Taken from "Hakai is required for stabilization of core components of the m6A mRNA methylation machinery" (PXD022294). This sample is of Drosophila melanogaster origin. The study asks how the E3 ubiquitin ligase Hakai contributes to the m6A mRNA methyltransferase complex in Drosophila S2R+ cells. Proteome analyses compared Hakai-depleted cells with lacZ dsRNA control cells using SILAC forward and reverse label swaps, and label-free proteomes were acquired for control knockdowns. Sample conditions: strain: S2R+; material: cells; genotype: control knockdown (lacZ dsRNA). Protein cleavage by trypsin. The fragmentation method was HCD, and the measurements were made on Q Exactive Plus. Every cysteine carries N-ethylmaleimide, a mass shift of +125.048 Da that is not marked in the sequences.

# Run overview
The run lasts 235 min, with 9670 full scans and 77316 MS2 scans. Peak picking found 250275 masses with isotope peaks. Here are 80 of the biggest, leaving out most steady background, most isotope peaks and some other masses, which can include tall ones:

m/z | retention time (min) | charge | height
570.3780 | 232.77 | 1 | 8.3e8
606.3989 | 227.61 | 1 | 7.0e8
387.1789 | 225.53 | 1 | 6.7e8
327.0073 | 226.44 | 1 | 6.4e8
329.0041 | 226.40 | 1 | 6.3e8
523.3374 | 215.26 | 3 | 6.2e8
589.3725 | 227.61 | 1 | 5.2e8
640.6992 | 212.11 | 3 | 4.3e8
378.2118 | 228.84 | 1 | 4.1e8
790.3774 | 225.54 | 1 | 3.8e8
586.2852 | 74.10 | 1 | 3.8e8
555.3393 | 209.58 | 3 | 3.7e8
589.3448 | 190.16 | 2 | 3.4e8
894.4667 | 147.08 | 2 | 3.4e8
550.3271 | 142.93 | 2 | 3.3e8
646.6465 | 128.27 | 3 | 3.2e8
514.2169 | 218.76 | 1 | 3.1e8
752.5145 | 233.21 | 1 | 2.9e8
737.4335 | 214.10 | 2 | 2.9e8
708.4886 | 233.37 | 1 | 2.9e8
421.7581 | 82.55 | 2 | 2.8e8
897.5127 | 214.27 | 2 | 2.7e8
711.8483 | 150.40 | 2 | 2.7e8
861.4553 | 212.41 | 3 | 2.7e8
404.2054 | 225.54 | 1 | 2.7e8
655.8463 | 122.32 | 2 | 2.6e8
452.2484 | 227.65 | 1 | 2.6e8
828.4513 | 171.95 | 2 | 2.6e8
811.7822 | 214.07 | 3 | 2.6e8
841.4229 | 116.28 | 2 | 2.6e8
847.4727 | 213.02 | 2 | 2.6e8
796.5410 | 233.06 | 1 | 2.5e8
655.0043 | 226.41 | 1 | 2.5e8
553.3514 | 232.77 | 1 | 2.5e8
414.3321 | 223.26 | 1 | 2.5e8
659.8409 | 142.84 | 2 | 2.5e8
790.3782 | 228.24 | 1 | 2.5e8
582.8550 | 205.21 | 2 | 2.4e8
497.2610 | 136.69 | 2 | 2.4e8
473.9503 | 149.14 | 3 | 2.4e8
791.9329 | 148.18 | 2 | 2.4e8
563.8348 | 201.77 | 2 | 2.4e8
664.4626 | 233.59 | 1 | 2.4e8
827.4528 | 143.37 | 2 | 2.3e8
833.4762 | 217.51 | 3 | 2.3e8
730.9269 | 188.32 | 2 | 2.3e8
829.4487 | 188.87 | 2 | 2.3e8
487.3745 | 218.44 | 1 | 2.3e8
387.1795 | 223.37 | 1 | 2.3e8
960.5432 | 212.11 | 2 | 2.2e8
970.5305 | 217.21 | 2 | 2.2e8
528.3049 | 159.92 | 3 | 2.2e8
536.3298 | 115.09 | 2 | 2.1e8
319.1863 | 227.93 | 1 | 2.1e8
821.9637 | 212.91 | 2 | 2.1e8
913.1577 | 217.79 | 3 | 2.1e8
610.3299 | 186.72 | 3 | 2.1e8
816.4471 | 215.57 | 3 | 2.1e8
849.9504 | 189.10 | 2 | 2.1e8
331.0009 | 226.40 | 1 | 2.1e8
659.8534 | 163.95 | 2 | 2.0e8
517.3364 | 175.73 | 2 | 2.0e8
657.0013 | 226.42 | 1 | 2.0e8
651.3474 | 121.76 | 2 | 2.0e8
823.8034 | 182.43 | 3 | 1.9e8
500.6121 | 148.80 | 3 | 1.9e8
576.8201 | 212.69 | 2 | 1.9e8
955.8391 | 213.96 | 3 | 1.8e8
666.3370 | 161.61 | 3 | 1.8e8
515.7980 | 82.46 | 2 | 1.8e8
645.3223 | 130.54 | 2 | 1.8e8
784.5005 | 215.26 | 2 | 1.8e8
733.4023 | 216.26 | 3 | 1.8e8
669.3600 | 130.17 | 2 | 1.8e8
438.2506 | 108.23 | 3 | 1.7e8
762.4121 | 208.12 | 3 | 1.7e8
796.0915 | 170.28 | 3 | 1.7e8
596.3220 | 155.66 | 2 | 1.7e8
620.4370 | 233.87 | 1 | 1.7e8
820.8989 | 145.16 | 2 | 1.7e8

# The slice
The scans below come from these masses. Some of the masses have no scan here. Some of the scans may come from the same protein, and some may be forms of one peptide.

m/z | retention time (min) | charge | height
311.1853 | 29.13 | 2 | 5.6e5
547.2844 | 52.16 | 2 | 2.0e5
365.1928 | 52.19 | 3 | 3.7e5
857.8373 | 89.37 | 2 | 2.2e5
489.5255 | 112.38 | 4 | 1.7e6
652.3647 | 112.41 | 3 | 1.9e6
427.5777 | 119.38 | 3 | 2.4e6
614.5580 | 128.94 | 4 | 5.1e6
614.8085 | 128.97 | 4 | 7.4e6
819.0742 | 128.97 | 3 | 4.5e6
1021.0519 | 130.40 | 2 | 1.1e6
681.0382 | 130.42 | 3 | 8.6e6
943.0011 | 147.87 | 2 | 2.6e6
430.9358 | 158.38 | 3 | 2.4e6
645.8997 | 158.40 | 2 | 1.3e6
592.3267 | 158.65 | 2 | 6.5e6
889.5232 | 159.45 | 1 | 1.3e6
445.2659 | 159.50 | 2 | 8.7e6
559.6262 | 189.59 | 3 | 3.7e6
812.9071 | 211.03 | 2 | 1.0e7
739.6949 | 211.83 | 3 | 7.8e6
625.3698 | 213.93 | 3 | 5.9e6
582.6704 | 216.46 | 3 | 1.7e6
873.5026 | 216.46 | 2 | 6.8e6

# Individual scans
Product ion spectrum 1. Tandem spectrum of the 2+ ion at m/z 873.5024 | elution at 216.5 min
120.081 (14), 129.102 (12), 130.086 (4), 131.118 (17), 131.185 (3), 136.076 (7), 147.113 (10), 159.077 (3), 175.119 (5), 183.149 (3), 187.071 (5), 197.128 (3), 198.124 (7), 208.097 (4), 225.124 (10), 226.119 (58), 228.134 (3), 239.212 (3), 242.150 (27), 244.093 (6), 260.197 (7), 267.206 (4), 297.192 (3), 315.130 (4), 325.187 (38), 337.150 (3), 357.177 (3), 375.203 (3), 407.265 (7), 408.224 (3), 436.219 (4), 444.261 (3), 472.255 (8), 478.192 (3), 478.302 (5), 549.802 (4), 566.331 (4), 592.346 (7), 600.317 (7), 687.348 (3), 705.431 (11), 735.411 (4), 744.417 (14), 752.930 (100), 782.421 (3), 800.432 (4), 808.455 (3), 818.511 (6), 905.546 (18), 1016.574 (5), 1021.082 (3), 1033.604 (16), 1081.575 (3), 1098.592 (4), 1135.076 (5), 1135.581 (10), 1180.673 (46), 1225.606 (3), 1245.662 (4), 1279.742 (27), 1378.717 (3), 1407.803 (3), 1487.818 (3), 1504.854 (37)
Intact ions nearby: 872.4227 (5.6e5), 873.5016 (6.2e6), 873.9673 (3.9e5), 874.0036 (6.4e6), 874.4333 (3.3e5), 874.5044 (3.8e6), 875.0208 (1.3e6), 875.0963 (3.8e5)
Marked peaks: {"F immonium": 120.081, "y1-H2O+": 129.102, "y1-NH3+": 130.086, "y1+": 147.113, "int QP-CO": 198.124, "b2-NH3+": 225.124, "int QP": 226.119, "int QV": 228.134, "b2+": 242.150, "y2+": 260.197, "int PQV": 325.187, "int QVF": 375.203, "y3+": 407.265, "int PQVF": 472.255, "y4+": 478.302, "b5+": 566.331, "y5+": 592.346, "int PQVFQ": 600.317, "int PQVFQS": 687.348, "y6+": 705.431, "y13-NH3++": 744.417, "y13++": 752.930, "y7+": 818.511, "y8+": 905.546, "y9-NH3+": 1016.574, "y9+": 1033.604, "y10+": 1180.673, "y11+": 1279.742, "y12+": 1407.803, "y13-NH3+": 1487.818, "y13+": 1504.854}
Proposed peptide: LQPQVFQSIINAFIK
Est. probability: 99%
Alternative assignments: none in contention
From: Rab3 GTPase-activating protein non-catalytic subunit (Rab3-GAP, Q9VKB9)

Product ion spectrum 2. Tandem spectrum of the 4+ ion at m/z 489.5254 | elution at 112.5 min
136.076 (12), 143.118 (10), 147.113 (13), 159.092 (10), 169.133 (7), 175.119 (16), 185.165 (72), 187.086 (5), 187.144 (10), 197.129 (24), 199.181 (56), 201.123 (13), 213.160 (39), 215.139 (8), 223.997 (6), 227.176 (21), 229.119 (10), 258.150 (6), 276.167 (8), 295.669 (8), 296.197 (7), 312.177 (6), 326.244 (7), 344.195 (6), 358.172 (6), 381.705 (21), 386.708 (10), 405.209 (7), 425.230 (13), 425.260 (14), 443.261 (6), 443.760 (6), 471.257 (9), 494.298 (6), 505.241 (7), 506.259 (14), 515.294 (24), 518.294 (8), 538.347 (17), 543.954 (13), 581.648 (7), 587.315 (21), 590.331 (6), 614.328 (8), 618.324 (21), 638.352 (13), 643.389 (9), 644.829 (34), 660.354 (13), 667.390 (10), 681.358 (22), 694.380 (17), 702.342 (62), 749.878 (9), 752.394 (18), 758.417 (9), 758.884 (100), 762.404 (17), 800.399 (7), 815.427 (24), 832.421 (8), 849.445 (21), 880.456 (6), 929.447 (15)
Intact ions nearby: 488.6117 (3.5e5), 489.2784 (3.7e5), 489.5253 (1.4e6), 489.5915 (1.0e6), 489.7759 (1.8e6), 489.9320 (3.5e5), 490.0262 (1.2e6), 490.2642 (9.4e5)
Marked peaks: {"y1+": 175.119, "a2+": 185.165, "int LL-CO": 199.181, "int LD-CO": 201.123, "b2+": 213.160, "int LL": 227.176, "int LD": 229.119, "y5++": 258.150, "y2+": 276.167, "b3+": 326.244, "y8++": 443.760, "y14+++": 506.259, "y5+": 515.294, "y15+++": 543.954, "y16+++": 581.648, "y11++": 587.315, "b11-H2O++": 590.331, "y6+": 643.389, "y12++": 644.829, "y13++": 702.342, "y14-H2O++": 749.878, "y7+": 758.417, "y14++": 758.884, "y15++": 815.427}
Proposed peptide: LVLLLDDGTEKDKPAATR
Est. probability: 99%
Alternative assignments: none in contention
From: Rab3 GTPase-activating protein non-catalytic subunit (Rab3-GAP, Q9VKB9)
Likely also present: FGGKDIPNGSFSIK [z=3] - y1+ 147.113, y4+ 494.298, b5+ 505.241, b6+ 618.324, y6+ 638.352, y7+ 752.394, y8+ 849.445

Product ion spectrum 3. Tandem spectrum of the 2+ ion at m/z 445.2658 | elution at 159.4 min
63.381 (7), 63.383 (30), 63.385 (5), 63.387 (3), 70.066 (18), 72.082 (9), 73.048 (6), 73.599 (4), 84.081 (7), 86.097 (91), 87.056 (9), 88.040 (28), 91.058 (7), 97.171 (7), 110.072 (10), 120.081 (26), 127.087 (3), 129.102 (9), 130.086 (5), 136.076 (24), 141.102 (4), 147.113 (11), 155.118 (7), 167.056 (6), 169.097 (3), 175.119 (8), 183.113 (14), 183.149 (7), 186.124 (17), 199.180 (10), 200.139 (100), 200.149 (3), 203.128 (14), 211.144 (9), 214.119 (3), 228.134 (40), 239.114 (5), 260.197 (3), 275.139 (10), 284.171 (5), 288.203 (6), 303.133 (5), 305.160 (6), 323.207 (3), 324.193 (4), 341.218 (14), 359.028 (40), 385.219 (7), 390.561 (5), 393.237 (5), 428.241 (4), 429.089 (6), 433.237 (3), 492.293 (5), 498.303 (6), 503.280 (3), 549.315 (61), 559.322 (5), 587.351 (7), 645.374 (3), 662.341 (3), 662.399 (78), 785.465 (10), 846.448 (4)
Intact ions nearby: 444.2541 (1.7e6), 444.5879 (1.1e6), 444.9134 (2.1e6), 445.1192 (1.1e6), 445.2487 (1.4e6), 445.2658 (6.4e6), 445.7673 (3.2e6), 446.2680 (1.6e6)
Marked peaks: {"L/I immonium": 86.097, "a1+": 87.056, "F immonium": 120.081, "y1+": 175.119, "a2+": 200.139, "b2+": 228.134, "y2-NH3+": 305.160, "b3-H2O+": 323.207, "b3-NH3+": 324.193, "b3+": 341.218, "y4+": 492.293, "y5+": 549.315, "y6-NH3+": 645.374, "y6+": 662.399}
Proposed peptide: NLLGGIFR
Est. probability: 98%
Alternative assignments: none in contention
From: Rab3 GTPase-activating protein non-catalytic subunit (Rab3-GAP, Q9VKB9)

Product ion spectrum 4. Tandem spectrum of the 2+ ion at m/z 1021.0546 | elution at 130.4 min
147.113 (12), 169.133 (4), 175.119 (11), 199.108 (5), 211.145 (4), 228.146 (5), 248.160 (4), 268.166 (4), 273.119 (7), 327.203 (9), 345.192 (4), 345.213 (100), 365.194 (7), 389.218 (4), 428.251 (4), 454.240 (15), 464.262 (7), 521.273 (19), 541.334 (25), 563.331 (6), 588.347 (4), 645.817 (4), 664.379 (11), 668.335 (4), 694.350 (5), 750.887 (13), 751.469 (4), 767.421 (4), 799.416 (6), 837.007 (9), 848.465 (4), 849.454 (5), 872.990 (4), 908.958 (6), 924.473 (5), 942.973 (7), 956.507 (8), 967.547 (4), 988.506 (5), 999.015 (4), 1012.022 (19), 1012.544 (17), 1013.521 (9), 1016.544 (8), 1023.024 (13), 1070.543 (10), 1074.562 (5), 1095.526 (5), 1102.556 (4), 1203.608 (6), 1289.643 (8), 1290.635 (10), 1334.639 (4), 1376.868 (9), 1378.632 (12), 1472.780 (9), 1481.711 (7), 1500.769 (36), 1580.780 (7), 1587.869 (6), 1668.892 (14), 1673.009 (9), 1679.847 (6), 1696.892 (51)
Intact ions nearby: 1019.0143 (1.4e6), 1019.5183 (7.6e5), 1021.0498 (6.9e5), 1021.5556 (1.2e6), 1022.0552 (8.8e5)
Marked peaks: {"y1+": 147.113, "int PT": 199.108, "int PL": 211.145, "b2+": 228.146, "y2+": 248.160, "y3-H2O+": 327.203, "y3+": 345.213, "b4+": 454.240, "y5+": 541.334, "b12++": 645.817, "b6+": 664.379, "b13++": 694.350, "b14++": 750.887, "y7+": 751.469, "b15++": 799.416, "b8+": 848.465, "y9+": 967.547, "precursor-NH3++": 1012.544, "b10+": 1074.562, "b11+": 1203.608, "b12+": 1290.635, "a14+": 1472.780, "b14+": 1500.769, "y15+": 1587.869, "a16+": 1668.892, "b16+": 1696.892}
Proposed peptide: RAPEPLPSPEESPLPVPTK
Est. probability: 99%
Alternative assignments: none in contention
From: Rab3 GTPase-activating protein non-catalytic subunit (Rab3-GAP, Q9VKB9)

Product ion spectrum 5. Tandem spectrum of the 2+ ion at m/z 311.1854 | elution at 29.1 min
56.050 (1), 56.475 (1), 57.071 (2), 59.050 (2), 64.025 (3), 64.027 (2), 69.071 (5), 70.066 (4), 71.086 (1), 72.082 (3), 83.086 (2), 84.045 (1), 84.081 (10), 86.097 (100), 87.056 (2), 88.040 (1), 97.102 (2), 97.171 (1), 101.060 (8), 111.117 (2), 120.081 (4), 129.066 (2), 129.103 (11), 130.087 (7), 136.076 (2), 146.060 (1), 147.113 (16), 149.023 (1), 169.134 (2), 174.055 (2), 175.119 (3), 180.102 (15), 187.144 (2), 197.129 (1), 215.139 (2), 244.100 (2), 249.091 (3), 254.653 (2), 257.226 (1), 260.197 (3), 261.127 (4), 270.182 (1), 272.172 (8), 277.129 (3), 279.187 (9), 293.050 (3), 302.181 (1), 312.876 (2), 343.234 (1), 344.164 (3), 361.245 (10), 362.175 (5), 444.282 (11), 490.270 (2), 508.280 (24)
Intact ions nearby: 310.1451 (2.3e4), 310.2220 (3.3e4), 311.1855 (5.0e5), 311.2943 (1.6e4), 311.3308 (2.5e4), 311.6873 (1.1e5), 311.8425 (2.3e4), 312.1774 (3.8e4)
Marked peaks: nothing assigned
Proposed peptide: not identified

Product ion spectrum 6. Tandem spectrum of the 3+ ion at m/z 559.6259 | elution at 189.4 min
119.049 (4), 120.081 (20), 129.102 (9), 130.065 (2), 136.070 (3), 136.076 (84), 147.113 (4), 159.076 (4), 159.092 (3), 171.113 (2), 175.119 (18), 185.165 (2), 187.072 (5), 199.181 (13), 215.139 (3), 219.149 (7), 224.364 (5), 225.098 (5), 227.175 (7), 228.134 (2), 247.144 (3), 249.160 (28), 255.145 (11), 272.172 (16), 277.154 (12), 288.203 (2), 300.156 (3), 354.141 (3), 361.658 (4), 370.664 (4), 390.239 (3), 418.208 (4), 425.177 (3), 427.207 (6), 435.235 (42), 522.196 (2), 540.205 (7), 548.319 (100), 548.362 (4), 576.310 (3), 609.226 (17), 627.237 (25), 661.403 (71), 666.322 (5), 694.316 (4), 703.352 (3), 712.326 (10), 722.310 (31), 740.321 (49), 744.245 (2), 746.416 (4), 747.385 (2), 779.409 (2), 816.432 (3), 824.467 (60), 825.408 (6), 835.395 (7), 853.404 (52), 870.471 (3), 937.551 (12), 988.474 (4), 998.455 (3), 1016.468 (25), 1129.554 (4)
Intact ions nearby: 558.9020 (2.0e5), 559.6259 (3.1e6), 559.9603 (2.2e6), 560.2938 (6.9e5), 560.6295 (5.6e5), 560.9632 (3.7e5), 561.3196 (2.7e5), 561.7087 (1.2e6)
Marked peaks: {"Y immonium": 136.076, "int AD-CO": 159.076, "y1+": 175.119, "int AD": 187.072, "int LL-CO": 199.181, "b2+": 225.098, "int LL": 227.175, "int LY-CO": 249.160, "y2-NH3+": 255.145, "y2+": 272.172, "int LY": 277.154, "b3+": 354.141, "b7-H2O++": 361.658, "b7++": 370.664, "int LLY": 390.239, "y3-NH3+": 418.208, "b4+": 425.177, "b8++": 427.207, "y3+": 435.235, "b5-H2O+": 522.196, "b5+": 540.205, "y4+": 548.319, "b6-H2O+": 609.226, "b6+": 627.237, "y5+": 661.403, "b12++": 703.352, "a7+": 712.326, "b7-H2O+": 722.310, "b7+": 740.321, "y6+": 824.467, "a8+": 825.408, "b8-H2O+": 835.395, "b8+": 853.404, "y7+": 937.551, "a9+": 988.474, "b9-H2O+": 998.455, "b9+": 1016.468, "b10+": 1129.554}
Proposed peptide: HSEADSLLYIIYPR
Est. probability: 99%
Alternative assignments: none in contention
From: Rab3 GTPase-activating protein non-catalytic subunit (Rab3-GAP, Q9VKB9)

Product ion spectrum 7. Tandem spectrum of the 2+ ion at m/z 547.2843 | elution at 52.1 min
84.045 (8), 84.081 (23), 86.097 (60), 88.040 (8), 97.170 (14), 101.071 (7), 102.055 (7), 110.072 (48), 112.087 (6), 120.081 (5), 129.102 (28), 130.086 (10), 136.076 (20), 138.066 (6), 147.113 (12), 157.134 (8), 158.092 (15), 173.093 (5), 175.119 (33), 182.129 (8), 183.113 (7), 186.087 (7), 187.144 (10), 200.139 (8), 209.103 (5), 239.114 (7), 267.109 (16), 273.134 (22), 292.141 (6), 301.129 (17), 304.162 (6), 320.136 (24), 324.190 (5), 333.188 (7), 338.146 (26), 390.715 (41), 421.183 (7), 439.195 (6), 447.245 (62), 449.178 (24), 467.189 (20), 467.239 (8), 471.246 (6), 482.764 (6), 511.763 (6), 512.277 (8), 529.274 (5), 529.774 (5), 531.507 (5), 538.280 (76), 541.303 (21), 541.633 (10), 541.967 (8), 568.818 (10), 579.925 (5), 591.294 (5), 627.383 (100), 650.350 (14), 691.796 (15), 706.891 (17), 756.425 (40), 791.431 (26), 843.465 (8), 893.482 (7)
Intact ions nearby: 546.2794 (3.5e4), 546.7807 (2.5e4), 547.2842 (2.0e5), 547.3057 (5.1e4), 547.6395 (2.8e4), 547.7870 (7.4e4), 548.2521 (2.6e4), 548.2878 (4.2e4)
Marked peaks: {"E-H2O immonium": 84.045, "L/I immonium": 86.097, "a1+": 102.055, "H immonium": 110.072, "R-NH3 immonium": 112.087, "y1-NH3+": 158.092, "a2+": 173.093, "y1+": 175.119, "int AH": 209.103, "int HE-CO": 239.114, "int HE": 267.109, "y2+": 304.162, "b3-H2O+": 320.136, "b3+": 338.146, "a4+": 439.195, "y7++": 447.245, "b4-H2O+": 449.178, "b4+": 467.189, "y8++": 482.764, "precursor-H2O++": 538.280, "y5+": 627.383, "y6+": 756.425, "y7+": 893.482}
Proposed peptide: EAHEPILER
Est. probability: 99%
Alternative assignments: none in contention
From: Rab3 GTPase-activating protein non-catalytic subunit (Rab3-GAP, Q9VKB9)

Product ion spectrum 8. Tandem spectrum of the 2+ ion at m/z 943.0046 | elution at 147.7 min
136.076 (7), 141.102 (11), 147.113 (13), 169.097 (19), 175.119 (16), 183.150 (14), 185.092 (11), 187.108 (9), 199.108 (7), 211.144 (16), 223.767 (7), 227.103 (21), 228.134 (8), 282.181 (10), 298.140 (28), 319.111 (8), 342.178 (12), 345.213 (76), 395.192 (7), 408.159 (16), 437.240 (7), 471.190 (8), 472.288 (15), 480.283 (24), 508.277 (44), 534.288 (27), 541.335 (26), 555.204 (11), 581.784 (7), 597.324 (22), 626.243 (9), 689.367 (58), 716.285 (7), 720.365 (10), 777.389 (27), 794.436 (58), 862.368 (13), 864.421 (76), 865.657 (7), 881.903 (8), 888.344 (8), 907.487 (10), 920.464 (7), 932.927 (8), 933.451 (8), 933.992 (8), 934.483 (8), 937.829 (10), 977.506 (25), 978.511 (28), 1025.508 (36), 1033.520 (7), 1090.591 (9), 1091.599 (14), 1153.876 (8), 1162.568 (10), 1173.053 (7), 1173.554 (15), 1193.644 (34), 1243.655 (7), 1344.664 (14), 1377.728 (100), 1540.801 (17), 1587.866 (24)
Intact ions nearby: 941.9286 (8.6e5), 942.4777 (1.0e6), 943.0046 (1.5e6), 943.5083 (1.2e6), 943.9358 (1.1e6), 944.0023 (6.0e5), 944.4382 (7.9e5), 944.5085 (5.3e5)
Against scan 4, the neutral mass is about 156.10 Da lighter. The peaks in common include scan 4's y1+, y3+, y5+ and y15+. Moved by the same mass: that scan's b4+ to 298.140 (b3+ here), b6+ to 508.277 (b5+ here), b14+ to 1344.664 (b13+ here), b16+ to 1540.801 (b15+ here).
Marked peaks: {"a2+": 141.102, "y1+": 147.113, "b2+": 169.097, "int PL-CO": 183.150, "int PS": 185.092, "int PT": 199.108, "int PL": 211.144, "int PE": 227.103, "b3+": 298.140, "y3+": 345.213, "b4+": 395.192, "int PEPL": 437.240, "a5+": 480.283, "b5+": 508.277, "y5+": 541.335, "y11++": 597.324, "y13++": 689.367, "y15++": 794.436, "y17++": 907.487, "precursor-H2O++": 933.992, "precursor-NH3++": 934.483, "y11+": 1193.644, "b13+": 1344.664, "y13+": 1377.728, "b15+": 1540.801, "y15+": 1587.866}
Proposed peptide: APEPLPSPEESPLPVPTK
Est. probability: 99%
Alternative assignments: none in contention
From: Rab3 GTPase-activating protein non-catalytic subunit (Rab3-GAP, Q9VKB9)

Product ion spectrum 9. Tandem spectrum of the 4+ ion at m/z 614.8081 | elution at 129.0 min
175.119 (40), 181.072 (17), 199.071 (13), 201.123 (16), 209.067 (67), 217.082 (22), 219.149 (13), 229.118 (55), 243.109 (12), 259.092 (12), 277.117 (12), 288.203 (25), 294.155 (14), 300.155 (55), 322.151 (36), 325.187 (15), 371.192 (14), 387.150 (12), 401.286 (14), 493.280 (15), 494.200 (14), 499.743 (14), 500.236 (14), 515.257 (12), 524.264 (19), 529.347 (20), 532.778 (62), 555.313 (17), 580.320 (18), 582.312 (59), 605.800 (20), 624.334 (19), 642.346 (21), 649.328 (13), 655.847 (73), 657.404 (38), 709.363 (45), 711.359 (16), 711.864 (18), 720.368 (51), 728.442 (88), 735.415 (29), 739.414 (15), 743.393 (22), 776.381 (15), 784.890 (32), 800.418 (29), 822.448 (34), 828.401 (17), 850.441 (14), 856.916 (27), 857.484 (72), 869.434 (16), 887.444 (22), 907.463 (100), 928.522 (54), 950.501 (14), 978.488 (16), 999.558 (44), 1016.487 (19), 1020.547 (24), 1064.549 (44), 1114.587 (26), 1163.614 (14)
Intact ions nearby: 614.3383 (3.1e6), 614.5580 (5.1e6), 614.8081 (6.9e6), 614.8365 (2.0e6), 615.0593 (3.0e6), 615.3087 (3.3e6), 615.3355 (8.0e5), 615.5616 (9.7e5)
Marked peaks: {"y1+": 175.119, "int SE-H2O": 199.071, "int LS": 201.123, "int SE": 217.082, "int NQ": 243.109, "int EE": 259.092, "int EF": 277.117, "int QIE": 371.192, "b10-H2O++": 499.743, "b10-NH3++": 500.236, "y8-NH3++": 524.264, "y8++": 532.778, "b5+": 555.313, "y4+": 580.320, "y9++": 582.312, "b6-H2O+": 624.334, "b6+": 642.346, "y10++": 655.847, "y5+": 709.363, "y11-H2O++": 711.359, "y11-H2O++ iso1": 711.864, "y11++": 720.368, "b7+": 743.393, "y20+++": 776.381, "y12++": 784.890, "b8+": 800.418, "y6+": 822.448, "y13++": 828.401, "y14++": 856.916, "b9-H2O+": 869.434, "b9+": 887.444, "y7+": 950.501, "b10+": 1016.487, "y8+": 1064.549, "y9+": 1163.614}
Proposed peptide: KPLSESTGSEEFVNQIENYKR selected as M+1
Est. probability: 99%
Alternative assignments: none in contention
From: Rab3 GTPase-activating protein non-catalytic subunit (Rab3-GAP, Q9VKB9)

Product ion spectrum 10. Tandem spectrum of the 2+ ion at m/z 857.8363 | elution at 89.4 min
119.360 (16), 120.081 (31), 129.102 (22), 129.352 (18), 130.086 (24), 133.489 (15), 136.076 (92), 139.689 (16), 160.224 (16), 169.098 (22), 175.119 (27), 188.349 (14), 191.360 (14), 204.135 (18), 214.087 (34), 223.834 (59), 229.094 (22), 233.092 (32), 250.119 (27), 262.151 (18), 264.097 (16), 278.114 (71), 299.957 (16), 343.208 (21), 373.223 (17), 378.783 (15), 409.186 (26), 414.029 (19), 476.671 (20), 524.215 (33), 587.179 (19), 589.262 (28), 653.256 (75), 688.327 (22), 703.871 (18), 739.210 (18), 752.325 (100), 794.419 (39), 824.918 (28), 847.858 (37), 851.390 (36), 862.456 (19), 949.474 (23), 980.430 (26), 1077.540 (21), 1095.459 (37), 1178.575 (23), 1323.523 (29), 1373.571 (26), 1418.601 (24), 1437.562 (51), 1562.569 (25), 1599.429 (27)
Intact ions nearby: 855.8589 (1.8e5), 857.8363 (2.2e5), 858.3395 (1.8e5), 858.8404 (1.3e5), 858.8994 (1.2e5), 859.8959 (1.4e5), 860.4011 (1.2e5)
Marked peaks: {"Y immonium": 136.076, "y1+": 175.119, "int NN": 229.094, "a2+": 250.119, "y2+": 262.151, "b2+": 278.114, "y3+": 409.186, "y4+": 524.215, "int NCDE": 587.179, "y5-CH4SO+": 589.262, "y5+": 653.256, "y6-CH4SO+": 688.327, "y6+": 752.325, "y7+": 851.390, "y8+": 980.430, "y9+": 1095.459, "y10+": 1323.523, "y11-CH4SO+": 1373.571, "y11+": 1437.562}
Proposed peptide: YNNCDEVVEDM[Oxidation]SR
Est. probability: 99%
Alternative assignments: none in contention
From: Rab3 GTPase-activating protein non-catalytic subunit (Rab3-GAP, Q9VKB9)

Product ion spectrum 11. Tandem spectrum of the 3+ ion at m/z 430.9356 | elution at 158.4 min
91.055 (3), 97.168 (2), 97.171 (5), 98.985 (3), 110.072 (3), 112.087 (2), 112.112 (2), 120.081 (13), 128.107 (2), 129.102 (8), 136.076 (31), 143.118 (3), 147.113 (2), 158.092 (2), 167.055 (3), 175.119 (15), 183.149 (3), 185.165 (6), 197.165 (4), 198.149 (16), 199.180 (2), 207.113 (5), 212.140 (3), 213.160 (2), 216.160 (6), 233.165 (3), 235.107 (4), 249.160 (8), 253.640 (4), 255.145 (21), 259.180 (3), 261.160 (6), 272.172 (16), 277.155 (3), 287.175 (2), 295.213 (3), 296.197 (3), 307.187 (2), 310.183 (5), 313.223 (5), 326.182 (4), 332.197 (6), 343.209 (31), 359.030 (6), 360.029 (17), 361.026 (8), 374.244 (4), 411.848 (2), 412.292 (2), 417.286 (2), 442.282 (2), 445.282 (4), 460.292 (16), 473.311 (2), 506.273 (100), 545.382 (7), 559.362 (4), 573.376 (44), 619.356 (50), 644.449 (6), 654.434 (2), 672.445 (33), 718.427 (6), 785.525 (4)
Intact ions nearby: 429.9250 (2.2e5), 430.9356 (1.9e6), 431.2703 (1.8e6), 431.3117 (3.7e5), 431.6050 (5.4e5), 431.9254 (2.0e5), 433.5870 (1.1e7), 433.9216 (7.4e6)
Marked peaks: {"R-NH3 immonium": 112.087, "F immonium": 120.081, "Y immonium": 136.076, "y1-NH3+": 158.092, "y1+": 175.119, "int LV-CO": 185.165, "int YA-CO": 207.113, "int LV": 213.160, "int LF-CO": 233.165, "int YA": 235.107, "int IY-CO": 249.160, "y4++": 253.640, "y2-NH3+": 255.145, "int LF": 261.160, "y2+": 272.172, "int IY": 277.155, "b3-H2O+": 295.213, "b3-NH3+": 296.197, "y5++": 310.183, "b3+": 313.223, "y3-NH3+": 326.182, "int ALF": 332.197, "y3+": 343.209, "int LFL": 374.244, "b4-H2O+": 442.282, "int ALFL": 445.282, "b4+": 460.292, "int LFLV": 473.311, "y4+": 506.273, "a5+": 545.382, "b5+": 573.376, "y5+": 619.356, "a6+": 644.449, "b6-H2O+": 654.434, "b6+": 672.445, "y6+": 718.427, "b7+": 785.525}
Proposed peptide: KALFLVIYAPR
Est. probability: 99%
Alternative assignments: none in contention
From: Rab3 GTPase-activating protein non-catalytic subunit (Rab3-GAP, Q9VKB9)

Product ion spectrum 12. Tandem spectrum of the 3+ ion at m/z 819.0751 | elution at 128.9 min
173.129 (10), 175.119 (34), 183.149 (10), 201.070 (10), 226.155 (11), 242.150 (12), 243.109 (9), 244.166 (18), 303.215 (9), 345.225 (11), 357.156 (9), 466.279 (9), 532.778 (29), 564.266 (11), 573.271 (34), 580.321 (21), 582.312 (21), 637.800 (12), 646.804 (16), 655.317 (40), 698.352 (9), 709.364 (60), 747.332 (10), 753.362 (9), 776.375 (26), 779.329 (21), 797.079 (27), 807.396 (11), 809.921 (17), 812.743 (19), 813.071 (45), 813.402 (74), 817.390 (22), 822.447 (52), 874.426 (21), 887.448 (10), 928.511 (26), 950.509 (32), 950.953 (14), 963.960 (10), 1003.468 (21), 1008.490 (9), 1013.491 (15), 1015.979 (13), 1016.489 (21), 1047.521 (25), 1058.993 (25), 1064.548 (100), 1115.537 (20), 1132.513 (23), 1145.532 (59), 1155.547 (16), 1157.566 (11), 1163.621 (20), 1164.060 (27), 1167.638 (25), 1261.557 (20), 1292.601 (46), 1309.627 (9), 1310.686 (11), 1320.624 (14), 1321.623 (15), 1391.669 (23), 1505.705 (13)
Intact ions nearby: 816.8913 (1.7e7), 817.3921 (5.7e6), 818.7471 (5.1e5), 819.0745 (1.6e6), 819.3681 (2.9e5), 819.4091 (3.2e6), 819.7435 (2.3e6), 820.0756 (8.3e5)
Marked peaks: {"y1+": 175.119, "b2+": 226.155, "int QI": 242.150, "int NQ": 243.109, "y2+": 303.215, "y3+": 466.279, "y8++": 532.778, "b11-H2O++": 564.266, "b11++": 573.271, "y4+": 580.321, "y9++": 582.312, "b12-H2O++": 637.800, "b12++": 646.804, "y5+": 709.364, "b14++": 753.362, "y12-NH3++": 776.375, "precursor-H2O+++": 813.071, "precursor-NH3+++": 813.402, "b15++": 817.390, "y6+": 822.447, "b9+": 887.448, "y7+": 950.509, "y16++": 950.953, "b10+": 1016.489, "y8-NH3+": 1047.521, "y18++": 1058.993, "y8+": 1064.548, "y19++": 1115.537, "b11+": 1145.532, "y20-NH3++": 1155.547, "y9+": 1163.621, "y20++": 1164.060, "b12+": 1292.601, "y10+": 1310.686, "b13+": 1391.669, "b14+": 1505.705}
Proposed peptide: KPLSESTGSEEFVNQIENYKR
Est. probability: 99%
Alternative assignments: none in contention
From: Rab3 GTPase-activating protein non-catalytic subunit (Rab3-GAP, Q9VKB9)

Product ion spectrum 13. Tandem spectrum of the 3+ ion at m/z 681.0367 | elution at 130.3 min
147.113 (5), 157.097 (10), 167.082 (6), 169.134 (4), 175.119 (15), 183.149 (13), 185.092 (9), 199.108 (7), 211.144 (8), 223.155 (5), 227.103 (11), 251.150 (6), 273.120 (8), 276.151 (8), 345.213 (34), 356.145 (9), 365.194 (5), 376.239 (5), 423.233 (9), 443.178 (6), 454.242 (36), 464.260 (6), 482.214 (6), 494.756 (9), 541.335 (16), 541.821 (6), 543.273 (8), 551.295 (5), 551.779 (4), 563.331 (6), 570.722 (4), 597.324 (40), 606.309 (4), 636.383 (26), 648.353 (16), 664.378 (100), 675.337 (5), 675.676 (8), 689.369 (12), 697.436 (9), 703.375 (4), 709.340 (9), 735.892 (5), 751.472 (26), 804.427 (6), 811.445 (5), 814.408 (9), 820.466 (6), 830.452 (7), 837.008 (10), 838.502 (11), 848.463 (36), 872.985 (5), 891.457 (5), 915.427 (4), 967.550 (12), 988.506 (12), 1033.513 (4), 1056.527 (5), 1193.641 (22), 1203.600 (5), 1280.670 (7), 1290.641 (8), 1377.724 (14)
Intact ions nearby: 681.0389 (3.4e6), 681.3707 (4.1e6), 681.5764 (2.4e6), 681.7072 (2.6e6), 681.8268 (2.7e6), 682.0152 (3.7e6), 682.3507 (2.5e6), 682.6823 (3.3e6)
The same neutral mass as scan 4, at another charge and at about the same time. The peaks in common include scan 4's b8+, b11+, b12+, y1+, y3+, y5+, y7+ and y9+.
Marked peaks: {"y1+": 147.113, "int PS-CO": 157.097, "int PS-H2O": 167.082, "int PL-CO": 183.149, "int PS": 185.092, "int PT": 199.108, "int PL": 211.144, "int PE": 227.103, "b5++": 276.151, "y3+": 345.213, "int PEE": 356.145, "y7++": 376.239, "int SPEE": 443.178, "b4+": 454.242, "b9-H2O++": 464.260, "y5+": 541.335, "b5+": 551.295, "y11++": 597.324, "a6+": 636.383, "b6+": 664.378, "y13++": 689.369, "y7+": 751.472, "a8+": 820.466, "b8-H2O+": 830.452, "y8+": 838.502, "b8+": 848.463, "y9+": 967.550, "y11+": 1193.641, "b11+": 1203.600, "y12+": 1280.670, "b12+": 1290.641, "y13+": 1377.724}
Proposed peptide: RAPEPLPSPEESPLPVPTK
Est. probability: 99%
Alternative assignments: none in contention
From: Rab3 GTPase-activating protein non-catalytic subunit (Rab3-GAP, Q9VKB9)
Likely also present: NLHVVFTMNPSTDGLKDR [z=3] - y1+ 175.119, b3+ 365.194, b5+ 563.331, y6+ 703.375, y7+ 804.427, b7+ 811.445, y8+ 891.457, y9+ 988.506, b9+ 1056.527

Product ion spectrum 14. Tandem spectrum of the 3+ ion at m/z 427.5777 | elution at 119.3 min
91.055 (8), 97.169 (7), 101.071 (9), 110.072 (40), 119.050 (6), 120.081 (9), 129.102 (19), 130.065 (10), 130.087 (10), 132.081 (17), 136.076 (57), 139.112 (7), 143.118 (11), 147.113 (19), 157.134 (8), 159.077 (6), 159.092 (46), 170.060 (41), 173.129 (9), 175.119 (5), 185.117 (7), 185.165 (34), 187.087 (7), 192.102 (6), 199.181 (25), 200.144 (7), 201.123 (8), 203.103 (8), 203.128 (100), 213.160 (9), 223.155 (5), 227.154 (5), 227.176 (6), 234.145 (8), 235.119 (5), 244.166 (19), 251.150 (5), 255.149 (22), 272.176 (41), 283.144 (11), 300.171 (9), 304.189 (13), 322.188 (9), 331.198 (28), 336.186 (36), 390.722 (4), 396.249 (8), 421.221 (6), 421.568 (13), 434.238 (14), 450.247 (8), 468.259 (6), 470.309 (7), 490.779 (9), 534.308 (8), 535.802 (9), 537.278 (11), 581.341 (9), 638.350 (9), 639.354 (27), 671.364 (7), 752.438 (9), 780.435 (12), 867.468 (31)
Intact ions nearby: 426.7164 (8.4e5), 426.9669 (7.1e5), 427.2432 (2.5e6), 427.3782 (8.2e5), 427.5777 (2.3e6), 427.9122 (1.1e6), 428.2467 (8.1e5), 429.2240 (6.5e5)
Marked peaks: {"Q immonium": 101.071, "H immonium": 110.072, "y1-H2O+": 129.102, "y1-NH3+": 130.087, "y1+": 147.113, "W immonium": 159.092, "y2+": 234.145, "a2+": 272.176, "b2+": 300.171, "y3+": 331.198, "y7++": 390.722, "precursor-NH3+++": 421.568, "y8++": 434.238, "y4-H2O+": 450.247, "y4+": 468.259, "y9++": 490.779, "y5+": 581.341, "y7+": 780.435, "y8+": 867.468}
Proposed peptide: WLISAQLHPSK selected as M+1
Est. probability: 99%
Alternative assignments: none in contention
From: Rab3 GTPase-activating protein non-catalytic subunit (Rab3-GAP, Q9VKB9)

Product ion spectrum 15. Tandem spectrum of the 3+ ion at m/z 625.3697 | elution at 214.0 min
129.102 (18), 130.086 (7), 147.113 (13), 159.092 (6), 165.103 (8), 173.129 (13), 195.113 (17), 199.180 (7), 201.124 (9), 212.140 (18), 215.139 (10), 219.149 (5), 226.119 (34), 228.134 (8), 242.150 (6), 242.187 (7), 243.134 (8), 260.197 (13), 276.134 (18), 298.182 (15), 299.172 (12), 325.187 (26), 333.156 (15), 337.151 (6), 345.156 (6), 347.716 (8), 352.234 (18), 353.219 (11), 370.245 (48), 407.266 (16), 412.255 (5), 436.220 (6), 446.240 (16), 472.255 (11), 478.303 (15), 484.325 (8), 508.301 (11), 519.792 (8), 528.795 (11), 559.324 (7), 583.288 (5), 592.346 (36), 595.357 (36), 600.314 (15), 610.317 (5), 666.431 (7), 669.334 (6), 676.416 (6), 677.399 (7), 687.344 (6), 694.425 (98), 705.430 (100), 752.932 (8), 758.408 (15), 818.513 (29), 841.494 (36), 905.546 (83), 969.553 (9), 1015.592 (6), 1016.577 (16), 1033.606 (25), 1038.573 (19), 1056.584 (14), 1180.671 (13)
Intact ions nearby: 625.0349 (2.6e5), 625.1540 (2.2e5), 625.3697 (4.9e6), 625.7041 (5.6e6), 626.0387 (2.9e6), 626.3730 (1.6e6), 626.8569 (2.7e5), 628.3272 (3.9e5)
Relative to scan 1, the neutral mass is about 128.10 Da heavier. The peaks in common include that scan's y4+, y5+, y6+, y7+, y8+, y9+, y10+ and y13++. Moved by the same mass: scan 1's b2+ to 370.245 (b3+ here), b5+ to 694.425 (b6+ here).
Marked peaks: {"y1-H2O+": 129.102, "y1-NH3+": 130.086, "y1+": 147.113, "int SI-CO": 173.129, "int SI": 201.124, "int QP": 226.119, "int QV": 228.134, "int LQ": 242.150, "b2+": 242.187, "y2+": 260.197, "int FQ": 276.134, "b5++": 298.182, "int INA": 299.172, "int PQV": 325.187, "int NAF": 333.156, "b6++": 347.716, "b3-H2O+": 352.234, "y6++": 353.219, "b3+": 370.245, "y3+": 407.266, "int IINA": 412.255, "int INAF": 446.240, "int PQVF": 472.255, "y4+": 478.303, "y9-H2O++": 508.301, "b9-H2O++": 519.792, "b9++": 528.795, "y5+": 592.346, "b5+": 595.357, "int PQVFQ": 600.314, "a6+": 666.431, "b6-H2O+": 676.416, "b6-NH3+": 677.399, "int PQVFQS": 687.344, "b6+": 694.425, "y6+": 705.430, "y13++": 752.932, "y7+": 818.513, "b7+": 841.494, "y8+": 905.546, "b8+": 969.553, "y9-H2O+": 1015.592, "y9-NH3+": 1016.577, "y9+": 1033.606, "b9-H2O+": 1038.573, "b9+": 1056.584, "y10+": 1180.671}
Proposed peptide: KLQPQVFQSIINAFIK
Est. probability: 99%
Alternative assignments: none in contention
From: Rab3 GTPase-activating protein non-catalytic subunit (Rab3-GAP, Q9VKB9)

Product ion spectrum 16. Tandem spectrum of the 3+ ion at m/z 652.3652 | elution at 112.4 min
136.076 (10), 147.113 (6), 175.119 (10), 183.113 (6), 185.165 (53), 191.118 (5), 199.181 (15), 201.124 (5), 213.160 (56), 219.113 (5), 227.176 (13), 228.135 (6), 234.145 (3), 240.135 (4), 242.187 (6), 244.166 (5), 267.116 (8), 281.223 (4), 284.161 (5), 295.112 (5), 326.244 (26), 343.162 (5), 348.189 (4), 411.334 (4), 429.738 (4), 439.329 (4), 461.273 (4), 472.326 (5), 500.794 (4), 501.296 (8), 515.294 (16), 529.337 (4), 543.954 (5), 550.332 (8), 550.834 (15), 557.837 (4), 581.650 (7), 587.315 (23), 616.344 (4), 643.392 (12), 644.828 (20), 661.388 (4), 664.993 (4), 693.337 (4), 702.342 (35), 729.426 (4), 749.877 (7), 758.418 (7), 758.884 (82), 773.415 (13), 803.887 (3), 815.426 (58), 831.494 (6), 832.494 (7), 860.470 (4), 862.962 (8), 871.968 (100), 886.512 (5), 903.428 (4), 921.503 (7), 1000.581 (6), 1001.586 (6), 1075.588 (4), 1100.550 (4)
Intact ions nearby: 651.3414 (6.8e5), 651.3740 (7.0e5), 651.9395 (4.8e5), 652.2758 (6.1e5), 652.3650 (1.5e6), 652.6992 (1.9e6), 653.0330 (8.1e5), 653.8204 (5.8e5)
The same neutral mass as scan 2, in a different charge state and at about the same time. Shared peaks include scan 2's y7+, y11++, y12++, y13++, y14++, y15++, y15+++ and y16+++.
Marked peaks: {"y1+": 175.119, "a2+": 185.165, "int LL-CO": 199.181, "b2+": 213.160, "int LL": 227.176, "int PAA": 240.135, "b3+": 326.244, "a4+": 411.334, "b4+": 439.329, "y5+": 515.294, "y15+++": 543.954, "y16+++": 581.650, "y11++": 587.315, "y6+": 643.392, "y12++": 644.828, "y13-H2O++": 693.337, "y13++": 702.342, "y14-H2O++": 749.877, "y7+": 758.418, "y14++": 758.884, "y15++": 815.426, "y16-H2O++": 862.962, "y16++": 871.968, "y8+": 886.512, "y17++": 921.503}
Proposed peptide: LVLLLDDGTEKDKPAATR
Est. probability: 99%
Alternative assignments: none in contention
From: Rab3 GTPase-activating protein non-catalytic subunit (Rab3-GAP, Q9VKB9)

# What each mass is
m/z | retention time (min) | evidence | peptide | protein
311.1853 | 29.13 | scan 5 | unassigned | -
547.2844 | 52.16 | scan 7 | EAHEPILER | Rab3-GAP
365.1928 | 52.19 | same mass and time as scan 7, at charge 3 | EAHEPILER | Rab3-GAP
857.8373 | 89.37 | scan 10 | YNNCDEVVEDM[Oxidation]SR | Rab3-GAP
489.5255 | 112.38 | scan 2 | LVLLLDDGTEKDKPAATR | Rab3-GAP
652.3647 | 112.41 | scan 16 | LVLLLDDGTEKDKPAATR | Rab3-GAP
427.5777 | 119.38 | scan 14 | WLISAQLHPSK selected as M+1 | Rab3-GAP
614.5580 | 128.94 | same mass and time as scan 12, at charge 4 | KPLSESTGSEEFVNQIENYKR | Rab3-GAP
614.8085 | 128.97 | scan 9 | KPLSESTGSEEFVNQIENYKR selected as M+1 | Rab3-GAP
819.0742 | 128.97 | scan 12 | KPLSESTGSEEFVNQIENYKR | Rab3-GAP
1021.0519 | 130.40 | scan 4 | RAPEPLPSPEESPLPVPTK | Rab3-GAP
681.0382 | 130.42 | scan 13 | RAPEPLPSPEESPLPVPTK | Rab3-GAP
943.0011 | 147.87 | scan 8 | APEPLPSPEESPLPVPTK | Rab3-GAP
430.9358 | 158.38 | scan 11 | KALFLVIYAPR | Rab3-GAP
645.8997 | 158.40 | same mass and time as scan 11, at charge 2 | KALFLVIYAPR | Rab3-GAP
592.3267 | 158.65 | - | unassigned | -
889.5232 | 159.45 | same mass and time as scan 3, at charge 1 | NLLGGIFR | Rab3-GAP
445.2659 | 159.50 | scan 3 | NLLGGIFR | Rab3-GAP
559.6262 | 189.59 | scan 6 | HSEADSLLYIIYPR | Rab3-GAP
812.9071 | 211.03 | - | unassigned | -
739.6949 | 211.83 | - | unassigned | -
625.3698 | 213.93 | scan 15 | KLQPQVFQSIINAFIK | Rab3-GAP
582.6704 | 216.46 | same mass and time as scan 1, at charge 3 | LQPQVFQSIINAFIK | Rab3-GAP
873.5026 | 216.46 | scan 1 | LQPQVFQSIINAFIK | Rab3-GAP

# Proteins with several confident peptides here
- Scans 1, 2, 3, 4, 6, 7, 8, 9, 10, 11, 12, 13, 14, 15 and 16: 12 peptides of Rab3 GTPase-activating protein non-catalytic subunit (Rab3-GAP, Q9VKB9). These scans cover residues 146-159, 288-314, 393-403, 544-580, 617-634, 724-736, 882-892 and 942-950 of its 1341 residues.